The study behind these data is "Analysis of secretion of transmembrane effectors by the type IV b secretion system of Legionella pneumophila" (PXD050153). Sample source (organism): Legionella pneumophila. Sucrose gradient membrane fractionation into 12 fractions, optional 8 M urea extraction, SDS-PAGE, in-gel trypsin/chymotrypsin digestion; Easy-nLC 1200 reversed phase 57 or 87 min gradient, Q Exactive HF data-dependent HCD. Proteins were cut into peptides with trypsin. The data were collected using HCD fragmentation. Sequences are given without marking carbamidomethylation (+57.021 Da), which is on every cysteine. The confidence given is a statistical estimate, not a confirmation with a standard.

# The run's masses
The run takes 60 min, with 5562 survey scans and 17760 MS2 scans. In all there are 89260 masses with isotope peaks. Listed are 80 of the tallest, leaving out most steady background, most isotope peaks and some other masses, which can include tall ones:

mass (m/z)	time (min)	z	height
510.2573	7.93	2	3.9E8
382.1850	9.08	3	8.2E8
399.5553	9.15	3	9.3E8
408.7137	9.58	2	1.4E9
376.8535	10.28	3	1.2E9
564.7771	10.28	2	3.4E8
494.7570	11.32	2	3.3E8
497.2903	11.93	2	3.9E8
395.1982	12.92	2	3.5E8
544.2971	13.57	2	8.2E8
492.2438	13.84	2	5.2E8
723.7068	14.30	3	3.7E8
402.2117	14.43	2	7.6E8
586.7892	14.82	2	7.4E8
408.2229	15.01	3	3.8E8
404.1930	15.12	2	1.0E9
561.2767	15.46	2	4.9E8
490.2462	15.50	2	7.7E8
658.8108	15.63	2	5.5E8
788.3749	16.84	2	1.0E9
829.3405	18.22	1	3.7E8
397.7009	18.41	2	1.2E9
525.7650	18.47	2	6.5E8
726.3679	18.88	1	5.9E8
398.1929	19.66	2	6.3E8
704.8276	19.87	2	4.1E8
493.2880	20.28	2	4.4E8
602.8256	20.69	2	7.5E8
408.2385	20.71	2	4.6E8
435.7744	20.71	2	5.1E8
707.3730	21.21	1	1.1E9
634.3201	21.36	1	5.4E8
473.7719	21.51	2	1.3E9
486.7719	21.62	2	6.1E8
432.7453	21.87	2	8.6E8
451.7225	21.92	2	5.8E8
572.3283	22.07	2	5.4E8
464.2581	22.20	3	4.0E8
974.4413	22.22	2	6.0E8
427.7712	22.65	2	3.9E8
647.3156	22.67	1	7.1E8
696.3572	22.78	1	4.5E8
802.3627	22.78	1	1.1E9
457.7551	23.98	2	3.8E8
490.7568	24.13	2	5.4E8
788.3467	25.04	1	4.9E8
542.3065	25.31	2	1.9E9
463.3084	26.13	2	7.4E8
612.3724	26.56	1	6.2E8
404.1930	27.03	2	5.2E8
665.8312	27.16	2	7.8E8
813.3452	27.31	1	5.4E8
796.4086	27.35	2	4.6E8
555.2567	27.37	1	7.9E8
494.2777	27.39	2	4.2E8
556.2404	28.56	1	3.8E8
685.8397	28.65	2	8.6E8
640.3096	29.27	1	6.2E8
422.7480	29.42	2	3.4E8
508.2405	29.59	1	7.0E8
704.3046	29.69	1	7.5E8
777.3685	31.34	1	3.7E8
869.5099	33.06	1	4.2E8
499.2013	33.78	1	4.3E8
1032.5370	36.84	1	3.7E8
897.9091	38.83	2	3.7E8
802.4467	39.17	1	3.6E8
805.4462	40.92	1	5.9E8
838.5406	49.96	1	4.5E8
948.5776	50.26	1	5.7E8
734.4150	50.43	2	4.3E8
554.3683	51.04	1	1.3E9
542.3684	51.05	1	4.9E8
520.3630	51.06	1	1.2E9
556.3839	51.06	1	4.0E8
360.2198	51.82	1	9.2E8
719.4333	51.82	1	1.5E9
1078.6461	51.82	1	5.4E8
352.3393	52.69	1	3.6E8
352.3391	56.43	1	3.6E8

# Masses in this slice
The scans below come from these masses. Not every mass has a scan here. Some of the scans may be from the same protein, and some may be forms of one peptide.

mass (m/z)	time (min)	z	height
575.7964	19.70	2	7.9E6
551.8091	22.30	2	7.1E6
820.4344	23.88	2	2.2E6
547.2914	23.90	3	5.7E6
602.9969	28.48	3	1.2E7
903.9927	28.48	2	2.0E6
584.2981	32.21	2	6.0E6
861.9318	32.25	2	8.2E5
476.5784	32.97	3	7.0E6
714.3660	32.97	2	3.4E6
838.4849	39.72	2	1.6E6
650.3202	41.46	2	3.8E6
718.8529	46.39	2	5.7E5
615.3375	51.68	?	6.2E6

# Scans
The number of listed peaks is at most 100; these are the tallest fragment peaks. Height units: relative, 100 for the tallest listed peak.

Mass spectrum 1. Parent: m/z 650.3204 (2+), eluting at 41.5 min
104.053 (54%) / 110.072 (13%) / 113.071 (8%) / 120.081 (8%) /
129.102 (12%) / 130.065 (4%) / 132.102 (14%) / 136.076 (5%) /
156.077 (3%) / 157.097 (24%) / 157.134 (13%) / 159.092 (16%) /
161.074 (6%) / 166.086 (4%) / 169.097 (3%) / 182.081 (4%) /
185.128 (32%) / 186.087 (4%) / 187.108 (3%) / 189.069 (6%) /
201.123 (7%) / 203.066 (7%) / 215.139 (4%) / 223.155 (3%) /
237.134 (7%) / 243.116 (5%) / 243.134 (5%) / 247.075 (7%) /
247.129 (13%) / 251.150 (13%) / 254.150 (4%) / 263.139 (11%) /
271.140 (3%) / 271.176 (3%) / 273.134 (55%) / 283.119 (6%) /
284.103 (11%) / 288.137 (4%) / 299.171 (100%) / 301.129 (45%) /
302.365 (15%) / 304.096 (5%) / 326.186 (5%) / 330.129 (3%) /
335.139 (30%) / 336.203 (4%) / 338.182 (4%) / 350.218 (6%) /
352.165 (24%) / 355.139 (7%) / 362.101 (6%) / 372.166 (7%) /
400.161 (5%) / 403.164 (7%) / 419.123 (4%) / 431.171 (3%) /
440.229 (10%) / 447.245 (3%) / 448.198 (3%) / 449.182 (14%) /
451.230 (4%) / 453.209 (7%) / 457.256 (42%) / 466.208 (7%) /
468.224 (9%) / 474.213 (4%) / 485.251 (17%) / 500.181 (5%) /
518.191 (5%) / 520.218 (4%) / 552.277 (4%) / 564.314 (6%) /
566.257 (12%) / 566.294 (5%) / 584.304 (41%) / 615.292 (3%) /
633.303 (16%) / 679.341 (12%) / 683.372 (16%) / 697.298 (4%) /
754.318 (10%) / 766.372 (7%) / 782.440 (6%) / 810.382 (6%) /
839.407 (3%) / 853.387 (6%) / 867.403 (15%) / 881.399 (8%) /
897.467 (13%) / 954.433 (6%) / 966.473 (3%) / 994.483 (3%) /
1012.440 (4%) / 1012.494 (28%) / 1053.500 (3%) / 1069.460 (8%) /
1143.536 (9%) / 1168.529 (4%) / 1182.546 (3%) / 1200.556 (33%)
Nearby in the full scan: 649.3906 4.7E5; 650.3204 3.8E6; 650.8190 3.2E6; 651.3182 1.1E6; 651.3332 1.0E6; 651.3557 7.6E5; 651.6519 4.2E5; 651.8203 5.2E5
Sequences that fit: {"VGMDDVVHLSDL": "very likely, 90%"}
Annotated peaks: 104.053: immonium M | 110.072: immonium H | 129.102: a2 | 132.102: y1 | 157.097: b2 | 247.129: y2 | 288.137: b3 | 304.096: GMD internal | 330.129: DDV internal | 336.203: VVH internal | 338.182: HLS internal | 350.218: VHL internal | 362.101: MDD internal | 403.164: b4 | 419.123: GMDD internal | 440.229: y8-H2O²⁺ | 447.245: y4 | 451.230: DVVH internal | 453.209: HLSD internal | 500.181: b5-H2O | 518.191: b5 | 566.294: y5-H2O | 584.304: y5 | 683.372: y6 | 782.440: y7 | 853.387: b8 | 897.467: y8 | 966.473: b9 | 994.483: y9-H2O | 1012.494: y9 | 1053.500: b10 | 1143.536: y10 | 1168.529: b11 | 1182.546: y11-H2O | 1200.556: y11

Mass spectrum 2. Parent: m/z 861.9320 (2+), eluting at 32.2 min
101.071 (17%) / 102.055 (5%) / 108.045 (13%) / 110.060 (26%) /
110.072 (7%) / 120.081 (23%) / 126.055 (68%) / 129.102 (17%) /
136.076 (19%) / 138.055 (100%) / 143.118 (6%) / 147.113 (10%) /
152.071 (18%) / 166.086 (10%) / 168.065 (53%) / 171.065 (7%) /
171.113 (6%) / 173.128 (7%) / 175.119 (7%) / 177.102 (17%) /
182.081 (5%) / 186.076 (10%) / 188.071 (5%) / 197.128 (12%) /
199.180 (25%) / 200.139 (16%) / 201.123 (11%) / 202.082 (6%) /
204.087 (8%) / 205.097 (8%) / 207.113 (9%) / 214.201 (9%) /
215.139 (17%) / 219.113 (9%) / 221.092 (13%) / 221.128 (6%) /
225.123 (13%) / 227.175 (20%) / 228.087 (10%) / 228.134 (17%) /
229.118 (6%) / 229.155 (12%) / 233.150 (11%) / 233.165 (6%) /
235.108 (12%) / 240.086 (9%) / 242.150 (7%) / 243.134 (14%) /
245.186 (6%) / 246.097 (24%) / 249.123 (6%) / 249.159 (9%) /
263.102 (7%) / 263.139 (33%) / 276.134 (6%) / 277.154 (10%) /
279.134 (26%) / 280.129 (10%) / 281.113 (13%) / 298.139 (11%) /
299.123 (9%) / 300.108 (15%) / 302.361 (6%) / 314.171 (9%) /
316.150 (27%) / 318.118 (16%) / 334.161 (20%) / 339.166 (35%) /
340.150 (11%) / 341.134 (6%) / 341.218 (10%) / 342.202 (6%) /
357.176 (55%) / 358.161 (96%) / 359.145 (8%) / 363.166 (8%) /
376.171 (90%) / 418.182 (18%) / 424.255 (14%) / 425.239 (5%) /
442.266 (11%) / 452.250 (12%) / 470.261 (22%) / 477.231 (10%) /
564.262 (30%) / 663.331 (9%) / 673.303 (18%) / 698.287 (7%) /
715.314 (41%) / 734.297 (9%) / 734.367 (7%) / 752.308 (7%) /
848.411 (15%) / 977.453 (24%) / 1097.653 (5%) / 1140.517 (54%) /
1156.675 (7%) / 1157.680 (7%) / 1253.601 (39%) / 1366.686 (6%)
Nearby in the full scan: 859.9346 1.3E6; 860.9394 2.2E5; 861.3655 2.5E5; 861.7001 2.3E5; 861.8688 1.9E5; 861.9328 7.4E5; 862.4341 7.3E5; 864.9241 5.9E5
Sequences that fit: {"ELNILYENAVSSQDK": "near certain, 99%"}
Annotated peaks: 101.071: immonium Q | 102.055: a1 | 129.102: y1-H2O | 136.076: immonium Y | 147.113: y1 | 215.139: a2 | 225.123: b2-H2O | 243.134: b2 | 339.166: b3-H2O | 340.150: b3-NH3 | 341.218: LNI internal | 357.176: b3 | 442.266: a4 | 452.250: b4-H2O | 470.261: b4 | 477.231: y4 | 564.262: y5 | 663.331: y6 | 734.367: y7 | 848.411: y8 | 977.453: y9 | 1140.517: y10 | 1253.601: y11 | 1366.686: y12

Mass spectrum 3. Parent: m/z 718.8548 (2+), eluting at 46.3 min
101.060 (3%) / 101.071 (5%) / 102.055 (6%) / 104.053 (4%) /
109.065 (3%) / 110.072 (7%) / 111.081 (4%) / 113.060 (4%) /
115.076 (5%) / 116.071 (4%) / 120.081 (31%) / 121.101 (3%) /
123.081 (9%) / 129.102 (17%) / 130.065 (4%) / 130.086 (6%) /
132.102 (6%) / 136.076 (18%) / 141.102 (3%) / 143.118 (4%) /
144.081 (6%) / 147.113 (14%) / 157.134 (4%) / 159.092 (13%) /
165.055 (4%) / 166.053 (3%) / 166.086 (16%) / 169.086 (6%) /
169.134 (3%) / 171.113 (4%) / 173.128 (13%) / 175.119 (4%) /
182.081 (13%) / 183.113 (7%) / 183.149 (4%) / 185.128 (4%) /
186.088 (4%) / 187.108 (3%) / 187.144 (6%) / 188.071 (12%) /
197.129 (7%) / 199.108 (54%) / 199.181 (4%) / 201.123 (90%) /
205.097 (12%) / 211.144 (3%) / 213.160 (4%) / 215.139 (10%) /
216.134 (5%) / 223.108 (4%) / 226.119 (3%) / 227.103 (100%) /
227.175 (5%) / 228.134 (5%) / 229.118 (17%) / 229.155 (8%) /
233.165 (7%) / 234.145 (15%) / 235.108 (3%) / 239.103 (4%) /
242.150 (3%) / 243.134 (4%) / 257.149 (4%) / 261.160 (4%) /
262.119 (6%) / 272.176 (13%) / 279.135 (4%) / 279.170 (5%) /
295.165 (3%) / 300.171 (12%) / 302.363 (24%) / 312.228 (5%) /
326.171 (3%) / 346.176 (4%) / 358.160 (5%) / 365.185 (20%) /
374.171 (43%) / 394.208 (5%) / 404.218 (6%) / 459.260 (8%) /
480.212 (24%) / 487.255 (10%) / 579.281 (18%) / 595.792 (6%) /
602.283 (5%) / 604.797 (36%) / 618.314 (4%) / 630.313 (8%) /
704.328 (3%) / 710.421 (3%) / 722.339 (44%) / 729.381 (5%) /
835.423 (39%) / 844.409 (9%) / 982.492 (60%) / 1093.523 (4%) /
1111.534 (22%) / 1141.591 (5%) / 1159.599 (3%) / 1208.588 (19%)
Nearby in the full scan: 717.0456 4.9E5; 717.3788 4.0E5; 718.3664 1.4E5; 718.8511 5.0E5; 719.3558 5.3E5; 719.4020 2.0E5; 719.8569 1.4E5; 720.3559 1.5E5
Sequences that fit: {"DLPEFIE(me)VDMSK": "very likely, 90%"}
Annotated peaks: 102.055: immonium E | 104.053: immonium M | 120.081: immonium F | 129.102: y1-H2O | 130.086: y1-NH3 | 147.113: y1 | 183.149: LP-CO internal | 199.108: PE-CO internal | 201.123: a2 | 211.144: LP internal | 215.139: E(me)V-CO internal | 216.134: y2-H2O | 227.103: PE internal | 229.118: b2 | 229.155: IE(me)-CO internal | 233.165: FI-CO internal | 234.145: y2 | 243.134: E(me)V internal | 257.149: IE(me) internal | 261.160: FI internal | 326.171: b3 | 358.160: E(me)VD internal | 365.185: y3 | 374.171: PEF internal | 404.218: FIE(me) internal | 480.212: y4 | 487.255: LPEF internal | 579.281: y5 | 595.792: y10-H2O²⁺ | 602.283: b5 | 604.797: y10²⁺ | 630.313: PEFIE(me) internal | 704.328: y6-H2O | 722.339: y6 | 729.381: PEFIE(me)V internal | 835.423: y7 | 982.492: y8 | 1093.523: y9-H2O | 1111.534: y9 | 1208.588: y10

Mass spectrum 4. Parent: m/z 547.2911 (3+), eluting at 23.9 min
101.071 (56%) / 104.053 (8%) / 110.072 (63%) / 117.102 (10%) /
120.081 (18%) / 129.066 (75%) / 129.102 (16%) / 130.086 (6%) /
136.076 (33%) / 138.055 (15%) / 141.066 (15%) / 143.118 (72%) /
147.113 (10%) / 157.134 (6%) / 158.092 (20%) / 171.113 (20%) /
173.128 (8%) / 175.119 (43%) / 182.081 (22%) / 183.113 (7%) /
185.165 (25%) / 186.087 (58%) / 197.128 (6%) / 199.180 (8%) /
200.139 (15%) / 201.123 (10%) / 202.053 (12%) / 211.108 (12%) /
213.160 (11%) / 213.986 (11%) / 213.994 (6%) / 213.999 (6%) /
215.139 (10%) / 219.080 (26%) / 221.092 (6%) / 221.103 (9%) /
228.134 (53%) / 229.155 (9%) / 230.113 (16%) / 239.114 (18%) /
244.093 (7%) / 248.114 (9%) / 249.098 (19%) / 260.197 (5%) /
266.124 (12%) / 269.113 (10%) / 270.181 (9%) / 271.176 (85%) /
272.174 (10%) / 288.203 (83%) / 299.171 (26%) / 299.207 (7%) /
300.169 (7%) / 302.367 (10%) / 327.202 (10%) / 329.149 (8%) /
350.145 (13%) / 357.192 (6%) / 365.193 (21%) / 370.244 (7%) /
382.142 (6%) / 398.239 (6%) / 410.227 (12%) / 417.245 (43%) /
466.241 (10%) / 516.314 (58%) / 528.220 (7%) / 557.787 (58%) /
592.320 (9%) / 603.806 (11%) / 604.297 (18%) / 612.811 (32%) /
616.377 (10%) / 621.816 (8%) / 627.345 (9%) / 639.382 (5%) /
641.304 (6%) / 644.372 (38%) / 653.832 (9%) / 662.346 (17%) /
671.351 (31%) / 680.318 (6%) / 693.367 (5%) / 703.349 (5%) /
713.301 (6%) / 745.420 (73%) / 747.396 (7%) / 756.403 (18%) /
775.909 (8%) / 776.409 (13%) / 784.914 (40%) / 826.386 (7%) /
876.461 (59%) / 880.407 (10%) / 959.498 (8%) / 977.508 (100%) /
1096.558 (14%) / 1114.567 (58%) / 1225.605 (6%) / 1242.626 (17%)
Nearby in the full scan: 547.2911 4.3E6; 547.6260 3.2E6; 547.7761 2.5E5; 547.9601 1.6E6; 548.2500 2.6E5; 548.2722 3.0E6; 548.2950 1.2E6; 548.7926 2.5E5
Sequences that fit: {"AGGIVQHTMTQVEIR": "near certain, 99%"}
Annotated peaks: 101.071: a2 | 104.053: immonium M | 110.072: immonium H | 129.066: b2 | 143.118: GI-CO internal | 158.092: a3 | 171.113: GI internal | 175.119: y1 | 185.165: IV-CO internal | 186.087: b3 | 200.139: VQ-CO internal | 213.160: IV internal | 221.103: HT-H2O internal | 228.134: VQ internal | 230.113: TQ internal | 239.114: HT internal | 266.124: QH internal | 270.181: GIV internal | 271.176: y2-NH3 | 288.203: y2 | 299.171: b4 | 327.202: GGIV internal | 365.193: VQH internal | 370.244: a5 | 398.239: b5 | 417.245: y3 | 466.241: VQHT internal | 516.314: y4 | 557.787: y9²⁺ | 603.806: b12-NH3²⁺ | 612.811: y10-H2O²⁺ | 621.816: y10²⁺ | 627.345: y5-NH3 | 644.372: y5 | 662.346: y11-H2O²⁺ | 671.351: y11²⁺ | 745.420: y6 | 747.396: y13-H2O²⁺ | 756.403: y13²⁺ | 775.909: y14-H2O²⁺ | 776.409: y14-H2O²⁺+i | 784.914: y14²⁺ | 876.461: y7 | 959.498: y8-H2O | 977.508: y8 | 1096.558: y9-H2O | 1114.567: y9 | 1225.605: y10-NH3 | 1242.626: y10

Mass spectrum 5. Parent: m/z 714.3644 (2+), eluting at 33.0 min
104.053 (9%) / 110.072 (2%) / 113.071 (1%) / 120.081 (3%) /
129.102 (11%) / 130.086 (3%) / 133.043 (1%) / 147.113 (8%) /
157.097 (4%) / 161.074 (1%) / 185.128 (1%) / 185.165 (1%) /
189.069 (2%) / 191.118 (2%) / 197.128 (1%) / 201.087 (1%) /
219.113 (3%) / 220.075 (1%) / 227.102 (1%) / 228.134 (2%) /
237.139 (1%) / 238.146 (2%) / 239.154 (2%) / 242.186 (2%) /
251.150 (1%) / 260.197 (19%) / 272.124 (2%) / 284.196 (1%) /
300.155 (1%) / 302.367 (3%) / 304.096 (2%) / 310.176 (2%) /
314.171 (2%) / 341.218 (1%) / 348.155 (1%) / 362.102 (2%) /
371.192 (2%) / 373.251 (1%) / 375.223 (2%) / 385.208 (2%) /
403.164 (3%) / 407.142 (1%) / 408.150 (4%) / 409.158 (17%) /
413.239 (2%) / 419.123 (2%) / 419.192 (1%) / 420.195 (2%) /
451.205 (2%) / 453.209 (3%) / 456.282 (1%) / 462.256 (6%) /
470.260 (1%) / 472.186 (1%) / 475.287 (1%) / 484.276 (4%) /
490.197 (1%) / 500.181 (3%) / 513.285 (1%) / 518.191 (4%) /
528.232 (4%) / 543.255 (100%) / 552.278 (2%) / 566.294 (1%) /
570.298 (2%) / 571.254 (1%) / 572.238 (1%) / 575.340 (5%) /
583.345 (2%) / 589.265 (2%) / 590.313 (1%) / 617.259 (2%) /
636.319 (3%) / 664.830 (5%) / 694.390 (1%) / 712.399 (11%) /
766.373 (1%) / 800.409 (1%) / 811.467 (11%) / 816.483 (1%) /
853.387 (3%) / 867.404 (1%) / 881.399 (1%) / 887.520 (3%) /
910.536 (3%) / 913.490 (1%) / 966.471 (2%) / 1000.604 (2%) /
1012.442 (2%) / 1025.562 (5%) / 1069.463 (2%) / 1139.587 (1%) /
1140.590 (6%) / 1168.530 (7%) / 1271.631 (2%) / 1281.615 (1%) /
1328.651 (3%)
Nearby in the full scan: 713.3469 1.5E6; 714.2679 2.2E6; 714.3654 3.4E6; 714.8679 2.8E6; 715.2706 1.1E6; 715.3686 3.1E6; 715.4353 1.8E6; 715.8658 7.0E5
Against scan 1, the neutral mass is about 128.09 Da heavier. Shared peaks include scan 1's b2, b4, b5, b8, b9 and b11. Shifted by that mass: scan 1's y1 to 260.197 (y2 here), y2 to 375.223 (y3 here), y4 to 575.340 (y5 here), y5 to 712.399 (y6 here), y6 to 811.467 (y7 here).
Sequences that fit: {"VGMDDVVHLSDLK": "near certain, 99%"}
Annotated peaks: 104.053: immonium M | 110.072: immonium H | 129.102: a2 | 130.086: y1-NH3 | 147.113: y1 | 157.097: b2 | 242.186: y2-H2O | 260.197: y2 | 304.096: GMD internal | 314.171: DVV internal | 362.102: MDD internal | 375.223: y3 | 403.164: b4 | 419.123: GMDD internal | 453.209: HLSD internal | 462.256: y4 | 490.197: a5 | 500.181: b5-H2O | 513.285: y9²⁺ | 518.191: b5 | 575.340: y5 | 589.265: a6 | 617.259: b6 | 636.319: y11²⁺ | 664.830: y12²⁺ | 694.390: y6-H2O | 712.399: y6 | 811.467: y7 | 853.387: b8 | 910.536: y8 | 966.471: b9 | 1025.562: y9 | 1140.590: y10 | 1168.530: b11 | 1271.631: y11 | 1281.615: b12 | 1328.651: y12

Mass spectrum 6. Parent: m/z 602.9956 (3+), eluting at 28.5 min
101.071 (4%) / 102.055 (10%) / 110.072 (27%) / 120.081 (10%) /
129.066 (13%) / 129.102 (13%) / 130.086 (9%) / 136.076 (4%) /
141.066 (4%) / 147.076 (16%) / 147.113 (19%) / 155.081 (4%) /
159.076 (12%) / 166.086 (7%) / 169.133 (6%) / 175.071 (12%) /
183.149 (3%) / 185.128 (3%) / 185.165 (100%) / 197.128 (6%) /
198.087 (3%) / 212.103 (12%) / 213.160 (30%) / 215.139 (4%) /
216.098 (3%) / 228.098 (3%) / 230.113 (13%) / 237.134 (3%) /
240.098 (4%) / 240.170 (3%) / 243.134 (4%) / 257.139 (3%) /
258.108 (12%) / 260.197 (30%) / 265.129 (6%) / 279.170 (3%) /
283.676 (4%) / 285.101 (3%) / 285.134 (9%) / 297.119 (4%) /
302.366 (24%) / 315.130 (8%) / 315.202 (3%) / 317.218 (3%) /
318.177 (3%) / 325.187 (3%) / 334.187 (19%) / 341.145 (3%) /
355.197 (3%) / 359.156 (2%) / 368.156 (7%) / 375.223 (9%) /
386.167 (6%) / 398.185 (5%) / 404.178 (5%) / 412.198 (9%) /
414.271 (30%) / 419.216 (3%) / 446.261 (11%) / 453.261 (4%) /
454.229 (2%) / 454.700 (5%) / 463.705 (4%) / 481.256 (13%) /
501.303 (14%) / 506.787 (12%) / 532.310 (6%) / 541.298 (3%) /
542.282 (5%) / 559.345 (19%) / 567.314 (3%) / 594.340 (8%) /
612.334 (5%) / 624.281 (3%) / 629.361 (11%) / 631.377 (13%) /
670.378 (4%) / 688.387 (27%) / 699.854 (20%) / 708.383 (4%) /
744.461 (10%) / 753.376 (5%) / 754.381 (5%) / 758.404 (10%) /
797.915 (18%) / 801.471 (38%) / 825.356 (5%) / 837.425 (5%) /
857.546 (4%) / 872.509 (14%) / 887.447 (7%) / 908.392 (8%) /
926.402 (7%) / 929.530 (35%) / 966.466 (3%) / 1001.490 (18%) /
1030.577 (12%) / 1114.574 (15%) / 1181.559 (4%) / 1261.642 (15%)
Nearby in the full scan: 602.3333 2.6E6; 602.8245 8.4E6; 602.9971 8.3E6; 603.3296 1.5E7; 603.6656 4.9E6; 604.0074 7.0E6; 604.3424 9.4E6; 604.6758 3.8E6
Sequences that fit: {"LVPVHFINEEQSPGIK": "near certain, 99%"}
Annotated peaks: 101.071: immonium Q | 102.055: immonium E | 110.072: immonium H | 120.081: immonium F | 129.102: y1-H2O | 130.086: y1-NH3 | 147.113: y1 | 185.165: a2 | 213.160: b2 | 260.197: y2 | 317.218: y3 | 334.187: PVH internal | 355.197: SPGI internal | 414.271: y4 | 481.256: PVHF internal | 501.303: y5 | 594.340: PVHFI internal | 612.334: y6-NH3 | 629.361: y6 | 699.854: y12²⁺ | 708.383: PVHFIN internal | 758.404: y7 | 797.915: y14²⁺ | 887.447: y8 | 1001.490: y9 | 1114.574: y10 | 1261.642: y11

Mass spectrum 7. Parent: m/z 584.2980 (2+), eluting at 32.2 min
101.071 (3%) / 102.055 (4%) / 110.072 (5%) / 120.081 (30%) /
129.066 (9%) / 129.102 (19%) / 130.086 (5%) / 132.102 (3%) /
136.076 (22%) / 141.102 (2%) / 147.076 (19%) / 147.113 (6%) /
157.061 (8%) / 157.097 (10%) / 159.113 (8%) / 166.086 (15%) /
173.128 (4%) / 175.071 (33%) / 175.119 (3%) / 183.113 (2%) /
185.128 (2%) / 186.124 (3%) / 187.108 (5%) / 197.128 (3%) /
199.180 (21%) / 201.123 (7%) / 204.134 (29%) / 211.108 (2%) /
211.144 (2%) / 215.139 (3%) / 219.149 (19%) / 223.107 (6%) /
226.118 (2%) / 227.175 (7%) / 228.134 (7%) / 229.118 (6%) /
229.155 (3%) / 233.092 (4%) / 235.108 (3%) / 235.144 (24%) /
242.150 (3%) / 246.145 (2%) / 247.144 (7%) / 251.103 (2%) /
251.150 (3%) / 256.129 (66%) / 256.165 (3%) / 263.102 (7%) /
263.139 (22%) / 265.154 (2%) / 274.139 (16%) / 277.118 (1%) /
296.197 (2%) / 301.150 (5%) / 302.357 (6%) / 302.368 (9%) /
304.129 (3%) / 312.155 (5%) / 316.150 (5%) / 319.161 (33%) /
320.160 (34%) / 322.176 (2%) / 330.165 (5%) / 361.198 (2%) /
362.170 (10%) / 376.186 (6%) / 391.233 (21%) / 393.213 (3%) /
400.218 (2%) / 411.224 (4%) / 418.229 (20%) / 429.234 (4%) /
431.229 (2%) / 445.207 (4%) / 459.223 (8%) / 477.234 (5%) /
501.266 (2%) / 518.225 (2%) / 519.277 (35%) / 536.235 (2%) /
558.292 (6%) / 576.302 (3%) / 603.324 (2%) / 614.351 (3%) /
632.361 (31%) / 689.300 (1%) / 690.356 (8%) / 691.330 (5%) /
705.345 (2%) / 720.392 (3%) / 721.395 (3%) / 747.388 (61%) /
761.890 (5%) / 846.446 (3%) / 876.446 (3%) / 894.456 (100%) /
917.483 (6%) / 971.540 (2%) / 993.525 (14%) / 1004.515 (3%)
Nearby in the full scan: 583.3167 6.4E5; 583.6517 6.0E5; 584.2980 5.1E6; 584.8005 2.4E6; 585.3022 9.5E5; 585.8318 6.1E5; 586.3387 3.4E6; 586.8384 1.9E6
Sequences that fit: {"SSVFDITVDGK": "near certain, 99%"}
Annotated peaks: 120.081: immonium F | 129.102: y1-H2O | 130.086: y1-NH3 | 147.076: a2 | 147.113: y1 | 157.061: b2-H2O | 173.128: TV-CO internal | 175.071: b2 | 183.113: TV-H2O internal | 186.124: y2-H2O | 187.108: y2-NH3 | 197.128: IT-H2O internal | 201.123: TV internal | 204.134: y2 | 215.139: IT internal | 219.149: VF-CO internal | 229.118: DI internal | 235.108: FD-CO internal | 246.145: a3 | 247.144: VF internal | 256.129: b3-H2O | 263.102: FD internal | 274.139: b3 | 301.150: y3-H2O | 312.155: DIT-H2O internal | 316.150: TVD internal | 319.161: y3 | 330.165: DIT internal | 362.170: VFD internal | 376.186: FDI internal | 400.218: y4-H2O | 418.229: y4 | 429.234: DITV internal | 477.234: FDIT internal | 501.266: y5-H2O | 518.225: b5-H2O | 519.277: y5 | 536.235: b5 | 614.351: y6-H2O | 632.361: y6 | 747.388: y7 | 876.446: y8-H2O | 894.456: y8 | 993.525: y9

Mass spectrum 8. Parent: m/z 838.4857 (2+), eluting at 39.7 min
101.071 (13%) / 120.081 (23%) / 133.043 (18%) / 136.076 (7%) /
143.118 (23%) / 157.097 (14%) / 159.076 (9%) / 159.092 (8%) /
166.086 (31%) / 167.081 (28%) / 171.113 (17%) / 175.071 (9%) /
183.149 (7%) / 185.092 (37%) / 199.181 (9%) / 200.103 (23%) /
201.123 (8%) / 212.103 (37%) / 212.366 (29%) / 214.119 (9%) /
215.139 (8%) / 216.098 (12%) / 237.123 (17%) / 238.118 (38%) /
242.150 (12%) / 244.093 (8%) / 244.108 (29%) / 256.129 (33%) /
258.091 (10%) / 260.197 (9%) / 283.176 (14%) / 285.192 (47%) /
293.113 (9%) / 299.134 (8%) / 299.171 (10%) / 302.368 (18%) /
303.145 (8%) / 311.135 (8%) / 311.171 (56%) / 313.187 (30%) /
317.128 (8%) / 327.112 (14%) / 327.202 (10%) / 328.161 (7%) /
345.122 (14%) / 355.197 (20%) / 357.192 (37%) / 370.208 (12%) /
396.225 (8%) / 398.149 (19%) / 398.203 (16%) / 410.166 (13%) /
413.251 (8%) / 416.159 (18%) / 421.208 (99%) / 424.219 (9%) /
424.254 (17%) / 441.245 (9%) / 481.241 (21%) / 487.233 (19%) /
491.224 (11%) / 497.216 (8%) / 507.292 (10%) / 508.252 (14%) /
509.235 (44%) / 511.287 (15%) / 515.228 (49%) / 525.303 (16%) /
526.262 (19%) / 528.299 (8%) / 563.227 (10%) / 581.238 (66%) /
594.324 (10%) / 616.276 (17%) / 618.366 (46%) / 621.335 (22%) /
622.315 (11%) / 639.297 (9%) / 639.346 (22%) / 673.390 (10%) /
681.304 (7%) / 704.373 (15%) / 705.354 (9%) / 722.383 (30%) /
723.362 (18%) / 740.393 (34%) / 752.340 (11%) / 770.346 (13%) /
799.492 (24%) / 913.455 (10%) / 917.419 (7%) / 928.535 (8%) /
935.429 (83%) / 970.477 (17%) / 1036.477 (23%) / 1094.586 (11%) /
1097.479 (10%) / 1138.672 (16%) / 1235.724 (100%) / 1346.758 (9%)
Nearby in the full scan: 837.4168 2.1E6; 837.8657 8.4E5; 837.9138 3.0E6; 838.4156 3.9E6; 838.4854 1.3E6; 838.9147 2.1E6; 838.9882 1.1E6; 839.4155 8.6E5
Sequences that fit: {"AAGIQPPIEPITVELK": "very likely, 90%"}
Annotated peaks: 101.071: immonium Q | 200.103: b3 | 260.197: y2 | 285.192: a4 | 313.187: b4 | 413.251: a5 | 424.219: b5-NH3 | 441.245: b5 | 618.366: y11²⁺ | 673.390: y12-H2O²⁺ | 799.492: y7 | 928.535: y8 | 1138.672: y10 | 1235.724: y11 | 1346.758: y12-NH3

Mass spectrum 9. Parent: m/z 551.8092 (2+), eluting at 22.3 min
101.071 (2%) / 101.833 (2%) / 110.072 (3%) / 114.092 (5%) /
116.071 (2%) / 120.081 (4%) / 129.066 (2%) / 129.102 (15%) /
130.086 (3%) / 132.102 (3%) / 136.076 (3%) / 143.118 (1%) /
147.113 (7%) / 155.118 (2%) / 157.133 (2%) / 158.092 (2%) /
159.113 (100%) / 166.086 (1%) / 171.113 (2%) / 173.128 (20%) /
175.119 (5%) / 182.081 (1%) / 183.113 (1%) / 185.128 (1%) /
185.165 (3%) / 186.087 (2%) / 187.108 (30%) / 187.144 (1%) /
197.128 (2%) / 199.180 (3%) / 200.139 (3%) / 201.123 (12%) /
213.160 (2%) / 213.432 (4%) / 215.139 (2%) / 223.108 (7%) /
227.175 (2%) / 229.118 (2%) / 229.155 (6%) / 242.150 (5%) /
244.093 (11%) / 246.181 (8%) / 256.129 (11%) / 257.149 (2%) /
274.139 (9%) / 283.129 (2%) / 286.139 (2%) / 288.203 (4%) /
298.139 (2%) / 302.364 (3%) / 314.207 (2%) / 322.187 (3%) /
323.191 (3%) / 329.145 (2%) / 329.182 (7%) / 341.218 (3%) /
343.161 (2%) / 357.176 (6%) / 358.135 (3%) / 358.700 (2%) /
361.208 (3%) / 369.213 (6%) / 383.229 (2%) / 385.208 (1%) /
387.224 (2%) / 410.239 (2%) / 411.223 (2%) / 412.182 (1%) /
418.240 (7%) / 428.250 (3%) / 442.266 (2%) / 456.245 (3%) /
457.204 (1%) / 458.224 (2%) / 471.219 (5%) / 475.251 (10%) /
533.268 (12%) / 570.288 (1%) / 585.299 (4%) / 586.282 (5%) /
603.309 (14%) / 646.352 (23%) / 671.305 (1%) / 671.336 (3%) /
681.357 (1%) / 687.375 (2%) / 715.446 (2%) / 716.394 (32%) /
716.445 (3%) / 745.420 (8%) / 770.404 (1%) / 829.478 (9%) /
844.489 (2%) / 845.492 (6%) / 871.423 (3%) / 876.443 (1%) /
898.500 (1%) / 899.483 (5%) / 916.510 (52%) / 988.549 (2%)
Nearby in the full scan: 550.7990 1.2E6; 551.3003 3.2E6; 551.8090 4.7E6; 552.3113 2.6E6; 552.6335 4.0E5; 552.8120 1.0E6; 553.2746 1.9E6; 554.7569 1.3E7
Sequences that fit: {"SVSLLQNDVK": "near certain, 99%"}
Annotated peaks: 101.071: immonium Q | 129.102: y1-H2O | 130.086: y1-NH3 | 147.113: y1 | 159.113: a2 | 173.128: SL-CO internal | 183.113: SL-H2O internal | 187.108: b2 | 199.180: LL-CO internal | 201.123: SL internal | 227.175: LL internal | 229.155: y2-NH3 | 242.150: LQ internal | 246.181: y2 | 256.129: b3-H2O | 274.139: b3 | 314.207: SLL internal | 329.145: NDV internal | 358.135: QND internal | 358.700: y6²⁺ | 361.208: y3 | 369.213: b4-H2O | 387.224: b4 | 442.266: SLLQ internal | 457.204: QNDV internal | 458.224: y4-NH3 | 471.219: LQND internal | 475.251: y4 | 585.299: y5-H2O | 586.282: y5-NH3 | 603.309: y5 | 716.394: y6 | 829.478: y7 | 898.500: y8-H2O | 899.483: y8-NH3 | 916.510: y8

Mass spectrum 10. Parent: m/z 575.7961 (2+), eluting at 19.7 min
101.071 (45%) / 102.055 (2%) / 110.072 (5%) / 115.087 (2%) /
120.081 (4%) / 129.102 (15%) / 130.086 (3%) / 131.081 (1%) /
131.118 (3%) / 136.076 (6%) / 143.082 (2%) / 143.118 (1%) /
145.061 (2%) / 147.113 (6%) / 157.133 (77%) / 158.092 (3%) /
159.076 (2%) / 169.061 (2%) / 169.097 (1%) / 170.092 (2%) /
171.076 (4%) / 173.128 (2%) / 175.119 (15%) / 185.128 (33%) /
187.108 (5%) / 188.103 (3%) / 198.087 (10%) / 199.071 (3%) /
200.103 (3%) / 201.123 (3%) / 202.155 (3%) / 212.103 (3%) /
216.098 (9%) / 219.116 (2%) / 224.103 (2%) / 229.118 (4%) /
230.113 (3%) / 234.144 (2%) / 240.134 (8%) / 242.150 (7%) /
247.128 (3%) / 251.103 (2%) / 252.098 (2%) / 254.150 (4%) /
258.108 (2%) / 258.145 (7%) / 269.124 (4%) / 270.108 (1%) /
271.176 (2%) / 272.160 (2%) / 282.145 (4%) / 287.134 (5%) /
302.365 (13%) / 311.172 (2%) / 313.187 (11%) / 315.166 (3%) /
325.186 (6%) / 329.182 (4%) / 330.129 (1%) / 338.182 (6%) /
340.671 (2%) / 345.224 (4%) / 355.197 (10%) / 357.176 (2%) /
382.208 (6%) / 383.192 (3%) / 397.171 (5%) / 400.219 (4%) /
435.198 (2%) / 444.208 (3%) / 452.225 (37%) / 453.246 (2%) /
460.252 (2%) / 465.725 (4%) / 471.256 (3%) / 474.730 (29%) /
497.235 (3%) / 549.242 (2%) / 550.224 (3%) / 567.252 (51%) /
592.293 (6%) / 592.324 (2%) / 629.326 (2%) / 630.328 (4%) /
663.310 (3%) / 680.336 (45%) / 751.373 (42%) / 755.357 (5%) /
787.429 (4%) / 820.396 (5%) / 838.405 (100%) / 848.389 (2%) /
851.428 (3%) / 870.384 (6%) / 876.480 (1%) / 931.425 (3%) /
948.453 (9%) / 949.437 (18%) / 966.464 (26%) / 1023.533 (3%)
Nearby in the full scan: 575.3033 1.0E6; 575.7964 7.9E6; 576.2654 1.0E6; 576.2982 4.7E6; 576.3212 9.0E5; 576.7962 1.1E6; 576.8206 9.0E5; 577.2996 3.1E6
Sequences that fit: {"ALQSAIDNYR": "near certain, 99%"}
Annotated peaks: 101.071: immonium Q | 131.081: SA-CO internal | 136.076: immonium Y | 157.133: a2 | 158.092: y1-NH3 | 159.076: SA internal | 175.119: y1 | 185.128: b2 | 188.103: QS-CO internal | 198.087: QS-H2O internal | 201.123: ID-CO internal | 216.098: QS internal | 229.118: ID internal | 242.150: LQ internal | 254.150: SAI-H2O internal | 269.124: QSA-H2O internal | 272.160: SAI internal | 287.134: QSA internal | 311.172: LQS-H2O internal | 313.187: b3 | 329.182: LQS internal | 338.182: y2 | 340.671: y5²⁺ | 382.208: b4-H2O | 383.192: b4-NH3 | 400.219: b4 | 435.198: y3-NH3 | 452.225: y3 | 453.246: b5-H2O | 471.256: b5 | 474.730: y8-H2O²⁺ | 549.242: y4-H2O | 550.224: y4-NH3 | 567.252: y4 | 663.310: y5-NH3 | 680.336: y5 | 751.373: y6 | 820.396: y7-H2O | 838.405: y7 | 948.453: y8-H2O | 949.437: y8-NH3 | 966.464: y8

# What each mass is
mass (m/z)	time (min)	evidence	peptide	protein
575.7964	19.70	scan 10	ALQSAIDNYR	Mechanosensitive ion channel (A0A378KF10)
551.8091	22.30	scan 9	SVSLLQNDVK	Mechanosensitive ion channel (A0A378KF10)
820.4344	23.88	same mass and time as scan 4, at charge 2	AGGIVQHTMTQVEIR	rplY
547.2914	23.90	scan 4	AGGIVQHTMTQVEIR	rplY
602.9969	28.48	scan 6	LVPVHFINEEQSPGIK	rplY
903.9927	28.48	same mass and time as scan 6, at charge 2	LVPVHFINEEQSPGIK	rplY
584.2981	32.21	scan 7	SSVFDITVDGK	rplY
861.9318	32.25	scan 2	ELNILYENAVSSQDK	Mechanosensitive ion channel (A0A378KF10)
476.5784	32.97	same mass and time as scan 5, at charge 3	VGMDDVVHLSDLK	rplY
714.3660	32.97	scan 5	VGMDDVVHLSDLK	rplY
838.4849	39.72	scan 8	AAGIQPPIEPITVELK	Mechanosensitive ion channel (A0A378KF10)
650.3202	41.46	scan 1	VGMDDVVHLSDL	rplY
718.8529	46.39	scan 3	DLPEFIE(me)VDMSK	rplY
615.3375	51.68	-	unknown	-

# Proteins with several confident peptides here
- Scans 1, 3, 4, 5, 6 and 7: 6 peptides of Large ribosomal subunit protein bL25 (rplY, Q5ZS67). These scans cover residues 61-71, 106-136 and 141-165 of its 219 residues.
- Scans 2, 8, 9 and 10: 4 peptides of Mechanosensitive ion channel (JBK99_05950, A0A378KF10). These scans cover residues 200-214, 269-278, 313-322 and 953-968 of its 983 residues.